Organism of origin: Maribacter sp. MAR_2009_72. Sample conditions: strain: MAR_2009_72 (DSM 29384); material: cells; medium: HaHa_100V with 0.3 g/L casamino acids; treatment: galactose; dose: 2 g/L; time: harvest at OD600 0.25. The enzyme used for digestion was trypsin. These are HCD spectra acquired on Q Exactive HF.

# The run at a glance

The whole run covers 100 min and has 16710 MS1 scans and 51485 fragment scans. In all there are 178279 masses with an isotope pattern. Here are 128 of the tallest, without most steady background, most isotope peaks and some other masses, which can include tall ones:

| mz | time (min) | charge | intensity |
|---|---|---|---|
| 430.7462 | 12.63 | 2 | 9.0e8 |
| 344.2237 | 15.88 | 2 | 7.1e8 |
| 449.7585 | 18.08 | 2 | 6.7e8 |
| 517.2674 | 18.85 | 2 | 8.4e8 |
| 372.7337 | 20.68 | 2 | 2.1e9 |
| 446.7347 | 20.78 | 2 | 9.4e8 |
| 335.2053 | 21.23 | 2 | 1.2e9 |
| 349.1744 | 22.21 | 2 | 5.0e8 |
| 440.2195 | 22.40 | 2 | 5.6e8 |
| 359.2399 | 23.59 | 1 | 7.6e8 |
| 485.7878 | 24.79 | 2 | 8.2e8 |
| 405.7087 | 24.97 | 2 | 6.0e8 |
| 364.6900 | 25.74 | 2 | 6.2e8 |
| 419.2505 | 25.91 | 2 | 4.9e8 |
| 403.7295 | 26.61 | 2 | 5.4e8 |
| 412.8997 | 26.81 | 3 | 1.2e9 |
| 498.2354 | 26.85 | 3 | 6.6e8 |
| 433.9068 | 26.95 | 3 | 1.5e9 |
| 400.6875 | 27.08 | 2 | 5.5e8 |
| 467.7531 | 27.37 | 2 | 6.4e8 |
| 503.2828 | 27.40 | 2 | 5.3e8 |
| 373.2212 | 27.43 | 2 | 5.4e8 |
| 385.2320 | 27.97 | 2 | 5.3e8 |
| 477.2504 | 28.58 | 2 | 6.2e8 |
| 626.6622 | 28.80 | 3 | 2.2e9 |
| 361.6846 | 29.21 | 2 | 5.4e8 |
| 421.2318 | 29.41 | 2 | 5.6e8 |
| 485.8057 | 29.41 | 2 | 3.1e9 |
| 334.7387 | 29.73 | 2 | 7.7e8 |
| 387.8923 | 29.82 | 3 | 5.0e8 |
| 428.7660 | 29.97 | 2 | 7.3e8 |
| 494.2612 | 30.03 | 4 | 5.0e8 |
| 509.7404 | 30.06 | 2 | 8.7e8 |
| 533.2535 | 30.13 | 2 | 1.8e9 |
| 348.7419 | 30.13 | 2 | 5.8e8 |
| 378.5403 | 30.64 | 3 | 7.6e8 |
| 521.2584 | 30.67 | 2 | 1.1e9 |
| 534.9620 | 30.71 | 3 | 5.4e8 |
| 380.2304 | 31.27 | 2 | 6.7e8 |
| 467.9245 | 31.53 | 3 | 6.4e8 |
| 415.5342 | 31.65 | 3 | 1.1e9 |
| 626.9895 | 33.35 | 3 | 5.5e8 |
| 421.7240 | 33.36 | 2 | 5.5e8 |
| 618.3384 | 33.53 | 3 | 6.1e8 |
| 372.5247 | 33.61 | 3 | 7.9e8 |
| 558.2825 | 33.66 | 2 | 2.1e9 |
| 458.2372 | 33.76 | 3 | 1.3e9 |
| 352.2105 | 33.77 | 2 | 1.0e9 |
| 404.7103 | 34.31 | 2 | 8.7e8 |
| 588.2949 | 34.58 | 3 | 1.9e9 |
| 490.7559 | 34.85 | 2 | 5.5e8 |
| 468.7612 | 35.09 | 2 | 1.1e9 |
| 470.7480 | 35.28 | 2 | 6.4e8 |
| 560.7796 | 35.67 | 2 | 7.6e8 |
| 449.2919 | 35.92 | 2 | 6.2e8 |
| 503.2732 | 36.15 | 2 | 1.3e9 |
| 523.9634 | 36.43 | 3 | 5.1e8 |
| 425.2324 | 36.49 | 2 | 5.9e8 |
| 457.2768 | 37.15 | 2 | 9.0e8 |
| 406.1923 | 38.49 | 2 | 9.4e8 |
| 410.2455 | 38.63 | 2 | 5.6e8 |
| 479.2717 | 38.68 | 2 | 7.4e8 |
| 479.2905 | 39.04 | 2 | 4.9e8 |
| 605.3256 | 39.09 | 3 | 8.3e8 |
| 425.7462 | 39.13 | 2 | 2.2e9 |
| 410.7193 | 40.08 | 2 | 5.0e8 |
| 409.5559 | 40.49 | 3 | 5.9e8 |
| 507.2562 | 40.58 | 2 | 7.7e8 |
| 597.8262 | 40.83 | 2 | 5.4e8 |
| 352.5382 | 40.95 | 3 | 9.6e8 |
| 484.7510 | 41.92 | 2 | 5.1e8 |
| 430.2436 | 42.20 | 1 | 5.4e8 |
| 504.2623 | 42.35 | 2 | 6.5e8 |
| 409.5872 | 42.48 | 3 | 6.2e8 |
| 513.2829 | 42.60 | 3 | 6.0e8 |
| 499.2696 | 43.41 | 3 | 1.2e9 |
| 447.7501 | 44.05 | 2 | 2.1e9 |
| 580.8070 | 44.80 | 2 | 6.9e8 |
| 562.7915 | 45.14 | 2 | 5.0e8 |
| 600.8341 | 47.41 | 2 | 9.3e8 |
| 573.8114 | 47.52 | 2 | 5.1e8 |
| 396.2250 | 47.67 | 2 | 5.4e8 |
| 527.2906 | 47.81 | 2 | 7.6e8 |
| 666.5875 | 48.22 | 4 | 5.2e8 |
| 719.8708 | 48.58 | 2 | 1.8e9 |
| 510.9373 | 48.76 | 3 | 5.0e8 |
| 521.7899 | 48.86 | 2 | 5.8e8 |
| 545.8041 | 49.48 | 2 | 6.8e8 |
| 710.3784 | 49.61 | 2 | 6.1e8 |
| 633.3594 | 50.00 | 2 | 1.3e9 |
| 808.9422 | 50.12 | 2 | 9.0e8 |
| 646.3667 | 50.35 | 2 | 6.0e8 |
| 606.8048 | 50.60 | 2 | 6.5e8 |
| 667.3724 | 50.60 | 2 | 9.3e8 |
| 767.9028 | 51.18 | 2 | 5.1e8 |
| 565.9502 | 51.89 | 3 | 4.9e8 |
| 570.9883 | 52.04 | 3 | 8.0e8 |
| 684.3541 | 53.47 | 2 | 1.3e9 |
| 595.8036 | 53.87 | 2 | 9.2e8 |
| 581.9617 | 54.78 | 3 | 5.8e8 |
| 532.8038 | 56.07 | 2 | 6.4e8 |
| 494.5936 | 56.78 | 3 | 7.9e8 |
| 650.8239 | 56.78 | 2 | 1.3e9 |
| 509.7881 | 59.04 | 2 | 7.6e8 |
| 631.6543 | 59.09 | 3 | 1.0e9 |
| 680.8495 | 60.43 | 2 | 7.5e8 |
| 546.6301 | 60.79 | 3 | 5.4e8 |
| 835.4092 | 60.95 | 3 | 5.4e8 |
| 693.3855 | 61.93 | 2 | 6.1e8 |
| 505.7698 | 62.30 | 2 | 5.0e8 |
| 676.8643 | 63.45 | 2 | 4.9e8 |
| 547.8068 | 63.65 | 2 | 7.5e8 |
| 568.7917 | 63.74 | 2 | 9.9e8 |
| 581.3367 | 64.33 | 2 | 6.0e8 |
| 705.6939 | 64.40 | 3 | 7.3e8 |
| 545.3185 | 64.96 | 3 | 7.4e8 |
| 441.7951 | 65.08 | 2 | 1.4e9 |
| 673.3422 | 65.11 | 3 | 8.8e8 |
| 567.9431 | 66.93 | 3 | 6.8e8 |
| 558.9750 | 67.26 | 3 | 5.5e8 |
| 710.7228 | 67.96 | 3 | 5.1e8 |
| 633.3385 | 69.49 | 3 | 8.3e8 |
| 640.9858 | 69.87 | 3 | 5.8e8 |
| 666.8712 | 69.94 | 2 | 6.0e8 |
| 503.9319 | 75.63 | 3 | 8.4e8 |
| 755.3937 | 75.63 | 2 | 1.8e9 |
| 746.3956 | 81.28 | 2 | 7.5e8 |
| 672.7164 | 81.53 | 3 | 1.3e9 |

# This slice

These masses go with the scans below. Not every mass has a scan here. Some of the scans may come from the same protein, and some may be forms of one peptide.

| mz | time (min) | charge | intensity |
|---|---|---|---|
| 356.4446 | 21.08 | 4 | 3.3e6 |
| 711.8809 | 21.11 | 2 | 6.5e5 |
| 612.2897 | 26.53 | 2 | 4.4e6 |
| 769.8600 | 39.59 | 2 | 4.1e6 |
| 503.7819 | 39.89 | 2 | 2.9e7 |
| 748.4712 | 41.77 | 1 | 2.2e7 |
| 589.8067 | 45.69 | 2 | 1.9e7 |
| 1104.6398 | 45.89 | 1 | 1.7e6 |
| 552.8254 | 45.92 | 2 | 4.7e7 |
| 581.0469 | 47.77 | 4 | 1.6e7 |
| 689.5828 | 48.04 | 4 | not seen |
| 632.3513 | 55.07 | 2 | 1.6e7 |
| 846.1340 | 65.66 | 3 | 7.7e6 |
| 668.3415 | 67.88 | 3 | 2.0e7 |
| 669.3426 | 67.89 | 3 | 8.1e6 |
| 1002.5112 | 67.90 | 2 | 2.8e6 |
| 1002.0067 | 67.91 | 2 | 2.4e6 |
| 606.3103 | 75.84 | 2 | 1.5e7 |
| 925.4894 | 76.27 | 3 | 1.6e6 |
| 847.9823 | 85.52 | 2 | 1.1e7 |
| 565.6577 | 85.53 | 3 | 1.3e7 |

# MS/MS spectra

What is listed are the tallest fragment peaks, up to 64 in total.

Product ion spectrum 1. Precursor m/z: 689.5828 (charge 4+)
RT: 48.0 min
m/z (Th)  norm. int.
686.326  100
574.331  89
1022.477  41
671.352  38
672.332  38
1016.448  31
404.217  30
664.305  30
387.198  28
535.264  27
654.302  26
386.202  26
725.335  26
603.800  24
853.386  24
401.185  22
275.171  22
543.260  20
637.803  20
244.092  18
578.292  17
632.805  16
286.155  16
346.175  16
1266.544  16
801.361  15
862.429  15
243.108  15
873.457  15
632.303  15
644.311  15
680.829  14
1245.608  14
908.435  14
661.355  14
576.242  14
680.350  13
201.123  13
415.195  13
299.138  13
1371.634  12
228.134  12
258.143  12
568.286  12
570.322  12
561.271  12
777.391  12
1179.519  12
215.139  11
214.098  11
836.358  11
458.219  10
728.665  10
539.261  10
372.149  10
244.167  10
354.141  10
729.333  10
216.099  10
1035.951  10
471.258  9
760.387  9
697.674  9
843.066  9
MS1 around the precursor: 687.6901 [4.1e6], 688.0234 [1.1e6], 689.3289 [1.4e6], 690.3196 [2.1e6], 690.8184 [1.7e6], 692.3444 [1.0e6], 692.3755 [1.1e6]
Candidates:
1) AGVKDVLGFDNEHPPGYGVHEMGTAR picked at isotope +2 (90%)
Fragment matches: 228.13 (b3); 387.20 (y4-NH3); 401.19 (y7^2+); 415.20 (internal PPGY); 471.26 (b5); 535.26 (y5); 570.32 (b6); 632.30 (y23^4+); 637.80 (y12^2+); 664.31 (y6); 686.33 (y13^2+); 728.67 (y20^3+); 801.36 (y7); 1035.95 (y19^2+); 1245.61 (b12); 1371.63 (y13)

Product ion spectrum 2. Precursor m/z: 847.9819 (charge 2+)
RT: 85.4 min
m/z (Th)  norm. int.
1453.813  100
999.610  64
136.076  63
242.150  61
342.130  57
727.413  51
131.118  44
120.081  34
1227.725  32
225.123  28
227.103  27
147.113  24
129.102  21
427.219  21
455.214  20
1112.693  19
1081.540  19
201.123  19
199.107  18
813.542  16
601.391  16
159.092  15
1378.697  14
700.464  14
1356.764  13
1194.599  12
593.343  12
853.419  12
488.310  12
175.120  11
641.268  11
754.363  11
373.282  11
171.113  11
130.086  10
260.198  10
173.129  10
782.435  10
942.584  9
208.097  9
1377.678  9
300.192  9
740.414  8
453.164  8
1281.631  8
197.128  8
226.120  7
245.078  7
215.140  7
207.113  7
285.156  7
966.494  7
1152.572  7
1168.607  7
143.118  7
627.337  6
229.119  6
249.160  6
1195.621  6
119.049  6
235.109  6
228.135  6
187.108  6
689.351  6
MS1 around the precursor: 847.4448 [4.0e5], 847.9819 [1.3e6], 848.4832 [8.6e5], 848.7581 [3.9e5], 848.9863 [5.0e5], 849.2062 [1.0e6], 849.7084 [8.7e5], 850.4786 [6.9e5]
Candidates:
1) IQPEDIGELVLN[Deamidated]LLK (99%)
Fragment matches: 129.10 (y1-H2O); 130.09 (y1-NH3); 143.12 (internal IG-CO); 147.11 (y1); 171.11 (internal IG); 199.11 (internal PE-CO); 201.12 (internal DI-CO); 225.12 (b2-NH3); 226.12 (internal QP); 227.10 (internal PE); 229.12 (internal DI); 242.15 (b2); 245.08 (internal ED); 260.20 (y2); 342.13 (internal PED); 373.28 (y3); 455.21 (internal PEDI); 488.31 (y4); 601.39 (y5); 700.46 (y6); 727.41 (y13^2+); 782.44 (y14-H2O^2+); 813.54 (y7); 942.58 (y8); 999.61 (y9); 1112.69 (y10); 1227.73 (y11); 1356.76 (y12); 1453.81 (y13)

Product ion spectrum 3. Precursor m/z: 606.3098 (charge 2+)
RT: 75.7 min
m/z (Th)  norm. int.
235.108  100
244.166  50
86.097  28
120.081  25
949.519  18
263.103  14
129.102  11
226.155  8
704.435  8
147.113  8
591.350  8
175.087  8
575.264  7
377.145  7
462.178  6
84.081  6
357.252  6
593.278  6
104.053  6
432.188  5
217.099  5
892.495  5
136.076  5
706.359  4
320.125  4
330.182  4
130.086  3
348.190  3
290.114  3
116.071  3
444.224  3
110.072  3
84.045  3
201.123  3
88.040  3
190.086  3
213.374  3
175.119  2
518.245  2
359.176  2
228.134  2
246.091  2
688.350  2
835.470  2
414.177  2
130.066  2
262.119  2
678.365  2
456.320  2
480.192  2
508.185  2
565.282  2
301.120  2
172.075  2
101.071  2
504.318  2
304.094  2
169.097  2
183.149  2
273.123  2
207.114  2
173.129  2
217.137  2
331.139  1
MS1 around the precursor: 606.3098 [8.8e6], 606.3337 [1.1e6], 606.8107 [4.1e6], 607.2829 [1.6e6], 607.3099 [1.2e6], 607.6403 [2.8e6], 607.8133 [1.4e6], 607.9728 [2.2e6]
Candidates:
1) DFGGMISFIPK (99%)
Fragment matches: 84.08 (Imm-K-NH3); 86.10 (Imm-L/I); 88.04 (a1); 104.05 (Imm-M); 120.08 (Imm-F); 129.10 (y1-H2O); 130.09 (y1-NH3); 147.11 (y1); 173.13 (internal IS-CO); 201.12 (internal IS); 226.16 (y2-H2O); 235.11 (a2); 244.17 (y2); 246.09 (internal GGM); 262.12 (internal FGG); 263.10 (b2); 320.13 (b3); 330.18 (internal ISF-H2O); 348.19 (internal ISF); 357.25 (y3); 359.18 (internal GGMI); 377.15 (b4); 480.19 (a5); 504.32 (y4); 508.19 (b5); 591.35 (y5); 704.44 (y6); 835.47 (y7); 892.50 (y8); 949.52 (y9)

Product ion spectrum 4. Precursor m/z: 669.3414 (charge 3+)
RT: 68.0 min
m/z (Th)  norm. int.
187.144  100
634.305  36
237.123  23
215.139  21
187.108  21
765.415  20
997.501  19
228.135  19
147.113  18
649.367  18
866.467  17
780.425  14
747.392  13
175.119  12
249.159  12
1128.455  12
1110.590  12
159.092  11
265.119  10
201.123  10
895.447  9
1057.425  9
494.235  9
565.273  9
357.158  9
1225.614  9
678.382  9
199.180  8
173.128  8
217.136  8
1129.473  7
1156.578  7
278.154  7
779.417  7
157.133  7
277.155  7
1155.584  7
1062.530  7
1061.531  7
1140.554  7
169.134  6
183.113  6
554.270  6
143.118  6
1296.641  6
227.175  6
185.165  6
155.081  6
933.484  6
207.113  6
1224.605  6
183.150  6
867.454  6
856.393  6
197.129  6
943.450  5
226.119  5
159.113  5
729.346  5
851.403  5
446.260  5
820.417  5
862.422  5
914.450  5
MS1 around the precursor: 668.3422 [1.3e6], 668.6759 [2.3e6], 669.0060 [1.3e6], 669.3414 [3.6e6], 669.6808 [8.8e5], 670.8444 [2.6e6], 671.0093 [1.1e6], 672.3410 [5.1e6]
Candidates:
1) TIADVAHAYQ[Deamidated]SVLPGMAMK picked at isotope +2 (70%)
2) TIADVAHAYQSVLPGMAMK picked at isotope +3 (20%)
Fragment matches for the first candidate: 147.11 (y1); 187.14 (a2); 197.13 (b2-H2O); 215.14 (b2); 278.15 (y2); 357.16 (internal PGMA); 634.31 (y6); 747.39 (y7); 779.42 (b8); 780.43 (b8 isotope); 851.40 (y16-NH3^2+); 895.45 (y17^2+); 933.48 (y9); 943.45 (y18-NH3^2+); 1062.53 (y10); 1140.55 (b11-H2O); 1225.61 (y11); 1296.64 (y12)

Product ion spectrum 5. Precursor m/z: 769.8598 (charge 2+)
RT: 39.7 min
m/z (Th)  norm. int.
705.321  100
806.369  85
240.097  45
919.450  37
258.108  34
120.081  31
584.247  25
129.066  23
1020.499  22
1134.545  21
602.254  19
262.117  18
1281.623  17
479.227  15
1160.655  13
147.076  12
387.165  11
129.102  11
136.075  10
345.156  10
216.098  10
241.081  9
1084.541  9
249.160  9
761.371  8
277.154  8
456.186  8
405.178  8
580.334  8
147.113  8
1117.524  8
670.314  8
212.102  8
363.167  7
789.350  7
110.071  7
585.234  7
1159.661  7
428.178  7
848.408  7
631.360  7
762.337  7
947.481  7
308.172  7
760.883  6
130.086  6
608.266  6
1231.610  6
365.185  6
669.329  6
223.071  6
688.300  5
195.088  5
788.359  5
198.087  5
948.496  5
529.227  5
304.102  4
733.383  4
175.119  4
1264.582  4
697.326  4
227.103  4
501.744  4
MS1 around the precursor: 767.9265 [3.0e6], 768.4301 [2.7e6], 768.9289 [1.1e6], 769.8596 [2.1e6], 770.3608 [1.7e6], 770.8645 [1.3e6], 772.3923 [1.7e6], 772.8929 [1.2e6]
Candidates:
1) EQFNTITPENSMK (99%)
Fragment matches: 120.08 (Imm-F); 129.10 (y1-H2O); 130.09 (y1-NH3); 147.11 (y1); 198.09 (internal NT-H2O); 216.10 (internal NT); 227.10 (internal PE); 240.10 (b2-H2O); 241.08 (b2-NH3); 258.11 (b2); 262.12 (internal FN); 345.16 (internal FNT-H2O); 363.17 (internal FNT); 365.19 (y3); 387.17 (b3-H2O); 405.18 (b3); 428.18 (internal PENS); 479.23 (y4); 501.74 (y9-H2O^2+); 602.25 (b5-H2O); 608.27 (y5); 688.30 (y6-NH3); 705.32 (y6); 788.36 (y7-H2O); 789.35 (y7-NH3); 806.37 (y7); 919.45 (y8); 1020.50 (y9); 1117.52 (y10-NH3); 1134.55 (y10); 1264.58 (y11-NH3); 1281.62 (y11)

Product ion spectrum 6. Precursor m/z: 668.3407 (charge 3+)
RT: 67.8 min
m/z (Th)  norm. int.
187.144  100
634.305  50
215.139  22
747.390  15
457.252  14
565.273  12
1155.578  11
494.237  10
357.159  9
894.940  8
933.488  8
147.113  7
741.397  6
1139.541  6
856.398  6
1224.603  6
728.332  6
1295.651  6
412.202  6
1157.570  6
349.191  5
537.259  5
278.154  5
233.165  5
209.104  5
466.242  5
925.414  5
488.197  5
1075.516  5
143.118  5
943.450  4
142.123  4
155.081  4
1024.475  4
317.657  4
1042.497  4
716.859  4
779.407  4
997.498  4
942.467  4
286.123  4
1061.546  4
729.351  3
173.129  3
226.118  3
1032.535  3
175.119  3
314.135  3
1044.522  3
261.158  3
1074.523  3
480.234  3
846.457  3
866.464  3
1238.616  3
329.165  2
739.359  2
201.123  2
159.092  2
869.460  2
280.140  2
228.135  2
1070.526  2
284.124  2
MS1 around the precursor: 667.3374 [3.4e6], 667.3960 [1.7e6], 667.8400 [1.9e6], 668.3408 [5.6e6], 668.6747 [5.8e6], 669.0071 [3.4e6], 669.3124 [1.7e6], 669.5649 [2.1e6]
Candidates:
1) TIADVAHAYQSVLPGMAMK (99%)
Fragment matches: 147.11 (y1); 155.08 (internal PG); 187.14 (a2); 209.10 (internal AH); 215.14 (b2); 278.15 (y2); 280.14 (internal AHA); 286.12 (internal PGM); 317.66 (y6^2+); 349.19 (y3); 357.16 (internal PGMA); 480.23 (y4); 488.20 (internal PGMAM); 537.26 (y5); 634.31 (y6); 716.86 (y13^2+); 747.39 (y7); 779.41 (b8); 846.46 (y8); 894.94 (y17^2+); 933.49 (y9); 942.47 (b9); 1044.52 (y10-NH3); 1061.55 (y10); 1070.53 (b10); 1139.54 (b11-H2O); 1157.57 (b11); 1224.60 (y11); 1238.62 (b12-H2O); 1295.65 (y12)

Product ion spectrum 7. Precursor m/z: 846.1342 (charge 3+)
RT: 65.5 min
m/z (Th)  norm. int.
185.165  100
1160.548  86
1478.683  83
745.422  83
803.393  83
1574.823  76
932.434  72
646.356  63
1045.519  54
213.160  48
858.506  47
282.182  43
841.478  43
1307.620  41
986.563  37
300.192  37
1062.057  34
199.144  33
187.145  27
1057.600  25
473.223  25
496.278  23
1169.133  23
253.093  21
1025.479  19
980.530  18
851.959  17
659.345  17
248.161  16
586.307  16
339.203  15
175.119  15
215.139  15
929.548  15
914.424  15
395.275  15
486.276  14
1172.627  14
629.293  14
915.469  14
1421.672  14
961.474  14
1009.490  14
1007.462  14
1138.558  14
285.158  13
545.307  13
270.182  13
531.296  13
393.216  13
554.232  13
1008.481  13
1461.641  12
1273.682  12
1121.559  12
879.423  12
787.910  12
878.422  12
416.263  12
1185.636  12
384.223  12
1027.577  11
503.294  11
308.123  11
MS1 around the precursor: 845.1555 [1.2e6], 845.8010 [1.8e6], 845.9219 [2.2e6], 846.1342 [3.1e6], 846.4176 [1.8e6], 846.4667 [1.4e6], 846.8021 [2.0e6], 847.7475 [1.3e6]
Candidates:
1) VVTIYSGLKPGFTDAGAIVTEIQR picked at isotope +1 (99%)
Fragment matches: 175.12 (y1); 199.14 (b2); 282.18 (b3-H2O); 300.19 (b3); 308.12 (internal YSG); 416.26 (y3); 545.31 (y4); 646.36 (y5); 745.42 (y6); 787.91 (y15^2+); 841.48 (y7-NH3); 851.96 (y16^2+); 858.51 (y7); 929.55 (y8); 980.53 (y19^2+); 986.56 (y9); 1057.60 (y10); 1062.06 (y20^2+); 1169.13 (y22^2+); 1172.63 (y11); 1273.68 (y12); 1574.82 (y15)

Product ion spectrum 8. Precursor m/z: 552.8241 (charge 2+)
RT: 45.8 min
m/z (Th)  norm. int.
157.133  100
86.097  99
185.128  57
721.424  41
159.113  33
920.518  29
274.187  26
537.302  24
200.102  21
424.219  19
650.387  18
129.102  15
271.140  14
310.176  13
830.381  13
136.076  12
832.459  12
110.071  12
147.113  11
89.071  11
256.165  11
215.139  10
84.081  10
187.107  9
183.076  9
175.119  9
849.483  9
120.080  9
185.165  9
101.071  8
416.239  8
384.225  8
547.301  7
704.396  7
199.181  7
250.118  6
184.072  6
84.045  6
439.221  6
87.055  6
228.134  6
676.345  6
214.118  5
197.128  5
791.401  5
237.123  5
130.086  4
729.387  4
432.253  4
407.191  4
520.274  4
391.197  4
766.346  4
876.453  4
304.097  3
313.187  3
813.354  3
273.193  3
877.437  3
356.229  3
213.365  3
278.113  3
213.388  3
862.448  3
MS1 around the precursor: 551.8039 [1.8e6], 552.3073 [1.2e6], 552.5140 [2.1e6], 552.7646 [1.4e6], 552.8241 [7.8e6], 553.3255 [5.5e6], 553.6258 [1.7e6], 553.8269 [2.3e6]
Candidates:
1) AIAQAILNYK (99%)
Fragment matches: 84.05 (Imm-Q-NH3); 84.08 (Imm-K-NH3); 86.10 (Imm-L/I); 87.06 (Imm-N); 101.07 (Imm-Q); 129.10 (y1-H2O); 130.09 (y1-NH3); 136.08 (Imm-Y); 147.11 (y1); 157.13 (a2); 185.13 (b2); 200.10 (internal AQ); 228.13 (internal LN); 250.12 (internal NY-CO); 256.17 (b3); 271.14 (internal AQA); 278.11 (internal NY); 310.18 (y2); 313.19 (internal IAQ); 356.23 (a4); 384.23 (b4); 391.20 (internal LNY); 407.19 (y3-NH3); 424.22 (y3); 520.27 (y4-NH3); 537.30 (y4); 650.39 (y5); 704.40 (y6-NH3); 721.42 (y6); 832.46 (y7-NH3); 849.48 (y7); 920.52 (y8)

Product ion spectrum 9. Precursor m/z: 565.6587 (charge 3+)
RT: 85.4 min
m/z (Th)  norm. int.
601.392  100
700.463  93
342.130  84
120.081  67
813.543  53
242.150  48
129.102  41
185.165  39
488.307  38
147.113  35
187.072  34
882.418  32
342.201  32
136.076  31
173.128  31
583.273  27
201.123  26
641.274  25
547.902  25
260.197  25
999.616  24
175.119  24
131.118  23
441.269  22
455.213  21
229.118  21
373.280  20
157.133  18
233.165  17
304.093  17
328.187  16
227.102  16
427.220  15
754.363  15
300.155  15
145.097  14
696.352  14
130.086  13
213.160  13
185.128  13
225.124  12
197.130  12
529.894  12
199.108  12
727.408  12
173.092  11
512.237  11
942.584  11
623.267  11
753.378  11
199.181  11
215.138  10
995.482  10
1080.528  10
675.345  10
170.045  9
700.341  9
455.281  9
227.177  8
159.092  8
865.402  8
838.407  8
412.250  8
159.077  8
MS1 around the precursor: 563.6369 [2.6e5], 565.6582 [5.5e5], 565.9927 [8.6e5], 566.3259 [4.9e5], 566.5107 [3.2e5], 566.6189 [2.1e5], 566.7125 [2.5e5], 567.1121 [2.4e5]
Same neutral mass as scan 2, at another charge and at about the same time. Recurring here: scan 2's y3, y4, y5, y6, y7, y8, y9 and y13^2+.
Candidates:
1) IQPEDIGELVLN[Deamidated]LLK (99%)
Fragment matches: 129.10 (y1-H2O); 130.09 (y1-NH3); 147.11 (y1); 225.12 (b2-NH3); 242.15 (b2); 260.20 (y2); 300.16 (internal IGE); 328.19 (internal VLN[Deamidated]); 342.13 (internal PED); 342.20 (internal ELV); 373.28 (y3); 441.27 (internal LVLN[Deamidated]); 455.21 (internal PEDI); 488.31 (y4); 512.24 (internal PEDIG); 583.27 (b5); 601.39 (y5); 641.27 (internal PEDIGE); 696.35 (b6); 700.46 (y6); 727.41 (y13^2+); 753.38 (b7); 813.54 (y7); 865.40 (b8-NH3); 882.42 (b8); 942.58 (y8); 999.62 (y9)

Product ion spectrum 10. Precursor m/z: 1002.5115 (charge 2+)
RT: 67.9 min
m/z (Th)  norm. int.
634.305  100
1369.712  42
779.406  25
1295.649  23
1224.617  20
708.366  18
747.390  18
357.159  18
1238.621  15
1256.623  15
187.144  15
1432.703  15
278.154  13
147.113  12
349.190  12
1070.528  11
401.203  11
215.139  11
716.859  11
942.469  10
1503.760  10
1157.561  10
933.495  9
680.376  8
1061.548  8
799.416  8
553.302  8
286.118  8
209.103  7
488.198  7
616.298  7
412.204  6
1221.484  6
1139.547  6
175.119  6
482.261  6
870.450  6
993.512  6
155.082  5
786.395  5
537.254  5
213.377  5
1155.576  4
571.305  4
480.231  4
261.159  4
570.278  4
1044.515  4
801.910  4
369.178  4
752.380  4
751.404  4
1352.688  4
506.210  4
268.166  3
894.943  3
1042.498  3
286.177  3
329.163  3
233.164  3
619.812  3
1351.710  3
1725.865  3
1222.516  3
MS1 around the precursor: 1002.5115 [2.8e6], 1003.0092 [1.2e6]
Candidates:
1) TIADVAHAYQSVLPGMAMK picked at isotope +1 (99%)
Fragment matches: 147.11 (y1); 155.08 (internal PG); 187.14 (a2); 209.10 (internal AH); 215.14 (b2); 268.17 (b3-H2O); 278.15 (y2); 286.18 (b3); 349.19 (y3); 357.16 (internal PGMA); 401.20 (b4); 480.23 (y4); 482.26 (b5-H2O); 488.20 (internal PGMAM); 537.25 (y5); 553.30 (b6-H2O); 570.28 (b11-H2O^2+); 571.31 (b6); 619.81 (b12-H2O^2+); 634.31 (y6); 680.38 (a7); 708.37 (b7); 716.86 (y13^2+); 747.39 (y7); 752.38 (y14^2+); 779.41 (b8); 801.91 (y15^2+); 894.94 (y17^2+); 933.50 (y9); 942.47 (b9); 1044.52 (y10-NH3); 1061.55 (y10); 1070.53 (b10); 1139.55 (b11-H2O); 1157.56 (b11); 1224.62 (y11); 1238.62 (b12-H2O); 1256.62 (b12); 1295.65 (y12); 1351.71 (b13-H2O); 1352.69 (b13-NH3); 1369.71 (b13); 1432.70 (y13); 1725.87 (b17)

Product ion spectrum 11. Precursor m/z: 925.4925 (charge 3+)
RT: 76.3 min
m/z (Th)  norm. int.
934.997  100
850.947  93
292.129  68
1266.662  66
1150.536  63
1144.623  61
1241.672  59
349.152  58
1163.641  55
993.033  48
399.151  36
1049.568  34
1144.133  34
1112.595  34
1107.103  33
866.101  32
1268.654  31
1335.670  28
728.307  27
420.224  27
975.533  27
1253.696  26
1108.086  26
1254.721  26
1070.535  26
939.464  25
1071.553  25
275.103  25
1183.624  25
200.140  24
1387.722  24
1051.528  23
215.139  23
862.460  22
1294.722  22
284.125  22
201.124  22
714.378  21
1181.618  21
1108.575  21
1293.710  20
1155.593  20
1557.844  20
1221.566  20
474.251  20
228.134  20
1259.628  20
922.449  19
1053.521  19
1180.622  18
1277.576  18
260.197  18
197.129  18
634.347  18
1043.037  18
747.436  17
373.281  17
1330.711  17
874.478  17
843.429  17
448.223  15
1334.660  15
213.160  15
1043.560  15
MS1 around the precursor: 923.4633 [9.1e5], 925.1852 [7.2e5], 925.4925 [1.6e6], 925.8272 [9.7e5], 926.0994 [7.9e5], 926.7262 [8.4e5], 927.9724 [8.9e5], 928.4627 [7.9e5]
Candidates:
1) YQGVLDLGEQLGIKDGNVTVEGDILK picked at isotope +1 (99%)
Fragment matches: 260.20 (y2); 275.10 (b2-NH3); 292.13 (b2); 349.15 (b3); 373.28 (y3); 420.22 (a4); 448.22 (b4); 874.48 (y8); 993.03 (y19^2+); 1049.57 (y20^2+); 1107.10 (y21^2+); 1144.62 (y11); 1163.64 (y22^2+); 1241.67 (y24^2+); 1259.63 (y12); 1387.72 (y13); 1557.84 (y15)

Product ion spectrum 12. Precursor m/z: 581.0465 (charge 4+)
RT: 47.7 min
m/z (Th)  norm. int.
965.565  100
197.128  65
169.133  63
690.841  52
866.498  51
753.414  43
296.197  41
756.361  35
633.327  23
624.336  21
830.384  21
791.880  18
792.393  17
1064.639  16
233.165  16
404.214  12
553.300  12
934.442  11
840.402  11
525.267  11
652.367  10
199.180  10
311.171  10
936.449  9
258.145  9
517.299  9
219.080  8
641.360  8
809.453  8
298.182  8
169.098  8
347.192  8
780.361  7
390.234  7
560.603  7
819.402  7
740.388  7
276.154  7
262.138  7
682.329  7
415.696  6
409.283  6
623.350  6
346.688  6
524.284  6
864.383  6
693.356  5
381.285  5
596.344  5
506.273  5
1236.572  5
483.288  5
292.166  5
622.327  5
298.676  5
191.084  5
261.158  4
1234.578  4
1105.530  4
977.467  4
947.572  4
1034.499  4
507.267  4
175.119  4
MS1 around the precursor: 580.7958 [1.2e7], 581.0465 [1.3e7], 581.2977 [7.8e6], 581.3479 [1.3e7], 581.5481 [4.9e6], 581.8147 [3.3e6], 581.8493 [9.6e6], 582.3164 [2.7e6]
Candidates:
1) QGIKDVPAMN[Deamidated]GTRYEAALGAEK picked at isotope +1 (90%)
Fragment matches: 258.15 (y2-H2O); 276.15 (y2); 347.19 (y3); 404.21 (y4); 517.30 (y5); 524.28 (b5-H2O); 525.27 (b5-NH3); 560.60 (y16^3+); 623.35 (b6-H2O); 624.34 (b6-NH3); 633.33 (y12^2+); 641.36 (b6); 690.84 (y13^2+); 756.36 (y14^2+); 791.88 (y15^2+); 809.45 (b8); 840.40 (y16^2+); 934.44 (y9-NH3)

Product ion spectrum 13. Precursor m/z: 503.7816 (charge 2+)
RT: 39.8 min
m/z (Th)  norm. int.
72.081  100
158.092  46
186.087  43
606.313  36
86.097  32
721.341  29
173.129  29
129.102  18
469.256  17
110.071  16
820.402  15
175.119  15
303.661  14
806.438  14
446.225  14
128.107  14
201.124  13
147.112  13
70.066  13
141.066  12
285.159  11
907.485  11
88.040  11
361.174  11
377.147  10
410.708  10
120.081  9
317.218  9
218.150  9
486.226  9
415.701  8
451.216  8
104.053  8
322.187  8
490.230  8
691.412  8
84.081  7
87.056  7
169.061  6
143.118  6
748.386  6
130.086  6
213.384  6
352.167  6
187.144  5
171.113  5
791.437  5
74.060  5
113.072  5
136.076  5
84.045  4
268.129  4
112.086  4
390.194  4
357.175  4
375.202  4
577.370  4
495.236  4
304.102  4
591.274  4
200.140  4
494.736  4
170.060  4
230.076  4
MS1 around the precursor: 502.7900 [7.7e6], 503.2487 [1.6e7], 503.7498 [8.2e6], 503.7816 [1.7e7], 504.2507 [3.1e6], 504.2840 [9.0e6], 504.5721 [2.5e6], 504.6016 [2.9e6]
Candidates:
1) VTDNFLVAK (95%)
Fragment matches: 72.08 (Imm-V); 74.06 (Imm-T); 84.08 (Imm-K-NH3); 86.10 (Imm-L/I); 87.06 (Imm-N); 88.04 (Imm-D); 120.08 (Imm-F); 129.10 (y1-H2O); 130.09 (y1-NH3); 147.11 (y1); 173.13 (a2); 200.14 (y2-H2O); 201.12 (b2); 218.15 (y2); 317.22 (y3); 375.20 (internal NFL); 377.15 (internal DNF); 490.23 (internal DNFL); 577.37 (y5); 691.41 (y6); 806.44 (y7); 907.49 (y8)

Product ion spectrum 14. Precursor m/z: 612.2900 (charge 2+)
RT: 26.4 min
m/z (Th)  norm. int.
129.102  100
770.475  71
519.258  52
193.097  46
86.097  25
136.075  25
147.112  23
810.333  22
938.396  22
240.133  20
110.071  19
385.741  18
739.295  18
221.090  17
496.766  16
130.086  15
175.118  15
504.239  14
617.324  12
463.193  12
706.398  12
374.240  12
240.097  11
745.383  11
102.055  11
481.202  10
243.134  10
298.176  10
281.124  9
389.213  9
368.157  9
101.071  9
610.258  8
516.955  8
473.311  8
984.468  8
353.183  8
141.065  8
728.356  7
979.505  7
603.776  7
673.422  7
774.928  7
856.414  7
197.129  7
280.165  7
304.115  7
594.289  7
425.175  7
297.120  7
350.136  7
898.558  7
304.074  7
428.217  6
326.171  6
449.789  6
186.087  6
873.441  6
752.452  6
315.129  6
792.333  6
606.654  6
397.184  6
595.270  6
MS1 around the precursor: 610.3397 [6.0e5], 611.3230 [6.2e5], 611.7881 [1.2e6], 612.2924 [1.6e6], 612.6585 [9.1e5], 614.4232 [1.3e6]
Candidates:
1) GYEQQLDNGAK picked at isotope +1 (99%)
Fragment matches: 86.10 (Imm-L/I); 101.07 (Imm-Q); 102.06 (Imm-E); 129.10 (y1-H2O); 130.09 (y1-NH3); 136.08 (Imm-Y); 147.11 (y1); 193.10 (a2); 221.09 (b2); 350.14 (b3); 389.21 (y4); 428.22 (y8-H2O^2+); 504.24 (y5); 617.32 (y6); 728.36 (y7-NH3); 745.38 (y7); 856.41 (y8-NH3); 873.44 (y8); 984.47 (y9-H2O)

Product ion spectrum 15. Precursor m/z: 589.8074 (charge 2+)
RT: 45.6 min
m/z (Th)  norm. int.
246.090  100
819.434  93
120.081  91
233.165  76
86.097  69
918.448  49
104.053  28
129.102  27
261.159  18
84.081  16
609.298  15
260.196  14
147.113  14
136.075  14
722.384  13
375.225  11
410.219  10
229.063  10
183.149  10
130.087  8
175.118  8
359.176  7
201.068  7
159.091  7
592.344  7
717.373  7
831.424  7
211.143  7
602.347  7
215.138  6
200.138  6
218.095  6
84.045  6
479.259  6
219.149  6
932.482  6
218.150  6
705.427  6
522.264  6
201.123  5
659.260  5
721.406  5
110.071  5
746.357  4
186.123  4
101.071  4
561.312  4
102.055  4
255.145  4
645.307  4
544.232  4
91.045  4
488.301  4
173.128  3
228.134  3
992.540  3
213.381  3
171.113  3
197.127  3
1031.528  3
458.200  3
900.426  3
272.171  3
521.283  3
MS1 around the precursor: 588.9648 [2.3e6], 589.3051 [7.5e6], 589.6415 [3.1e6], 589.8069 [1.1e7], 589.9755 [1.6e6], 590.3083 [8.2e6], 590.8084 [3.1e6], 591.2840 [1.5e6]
Candidates:
1) FLSNDNIDLK (99%)
Fragment matches: 84.08 (Imm-K-NH3); 86.10 (Imm-L/I); 120.08 (Imm-F); 129.10 (y1-H2O); 130.09 (y1-NH3); 147.11 (y1); 173.13 (internal LS-CO); 200.14 (internal NI-CO); 201.12 (internal LS); 228.13 (internal NI); 233.17 (a2); 260.20 (y2); 261.16 (b2); 375.23 (y3); 488.30 (y4); 602.35 (y5); 717.37 (y6); 831.42 (y7); 900.43 (y8-H2O); 918.45 (y8); 1031.53 (y9)

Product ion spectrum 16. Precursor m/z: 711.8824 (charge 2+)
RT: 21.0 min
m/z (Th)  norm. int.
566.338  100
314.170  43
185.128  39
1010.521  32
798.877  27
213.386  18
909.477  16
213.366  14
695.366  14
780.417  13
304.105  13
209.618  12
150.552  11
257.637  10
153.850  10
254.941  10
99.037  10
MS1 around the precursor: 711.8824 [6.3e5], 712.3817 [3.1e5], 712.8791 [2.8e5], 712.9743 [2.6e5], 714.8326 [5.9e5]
Candidates:
1) LAEVTEVDPGHKK (90%)
Fragment matches: 185.13 (b2); 314.17 (b3); 566.34 (y5); 909.48 (y8); 1010.52 (y9)

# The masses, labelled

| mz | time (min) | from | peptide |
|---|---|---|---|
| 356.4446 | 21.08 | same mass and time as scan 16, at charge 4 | LAEVTEVDPGHKK |
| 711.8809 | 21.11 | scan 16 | LAEVTEVDPGHKK |
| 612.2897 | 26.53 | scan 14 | GYEQQLDNGAK picked at isotope +1 |
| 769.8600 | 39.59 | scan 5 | EQFNTITPENSMK |
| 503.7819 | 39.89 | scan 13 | VTDNFLVAK |
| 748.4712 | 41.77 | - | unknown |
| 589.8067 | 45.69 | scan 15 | FLSNDNIDLK |
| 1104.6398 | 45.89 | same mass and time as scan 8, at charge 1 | AIAQAILNYK |
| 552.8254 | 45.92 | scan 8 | AIAQAILNYK |
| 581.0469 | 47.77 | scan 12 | QGIKDVPAMN[Deamidated]GTRYEAALGAEK picked at isotope +1 |
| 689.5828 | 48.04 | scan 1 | AGVKDVLGFDNEHPPGYGVHEMGTAR picked at isotope +2 |
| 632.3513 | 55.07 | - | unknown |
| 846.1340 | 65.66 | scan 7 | VVTIYSGLKPGFTDAGAIVTEIQR picked at isotope +1 |
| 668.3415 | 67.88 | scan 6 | TIADVAHAYQSVLPGMAMK |
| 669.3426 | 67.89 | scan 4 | TIADVAHAYQ[Deamidated]SVLPGMAMK picked at isotope +2 (uncertain) |
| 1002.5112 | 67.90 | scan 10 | TIADVAHAYQSVLPGMAMK picked at isotope +1 |
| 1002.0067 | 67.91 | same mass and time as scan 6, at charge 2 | TIADVAHAYQSVLPGMAMK |
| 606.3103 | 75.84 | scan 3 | DFGGMISFIPK |
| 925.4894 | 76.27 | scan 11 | YQGVLDLGEQLGIKDGNVTVEGDILK picked at isotope +1 |
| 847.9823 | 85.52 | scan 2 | IQPEDIGELVLN[Deamidated]LLK |
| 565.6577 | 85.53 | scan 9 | IQPEDIGELVLN[Deamidated]LLK |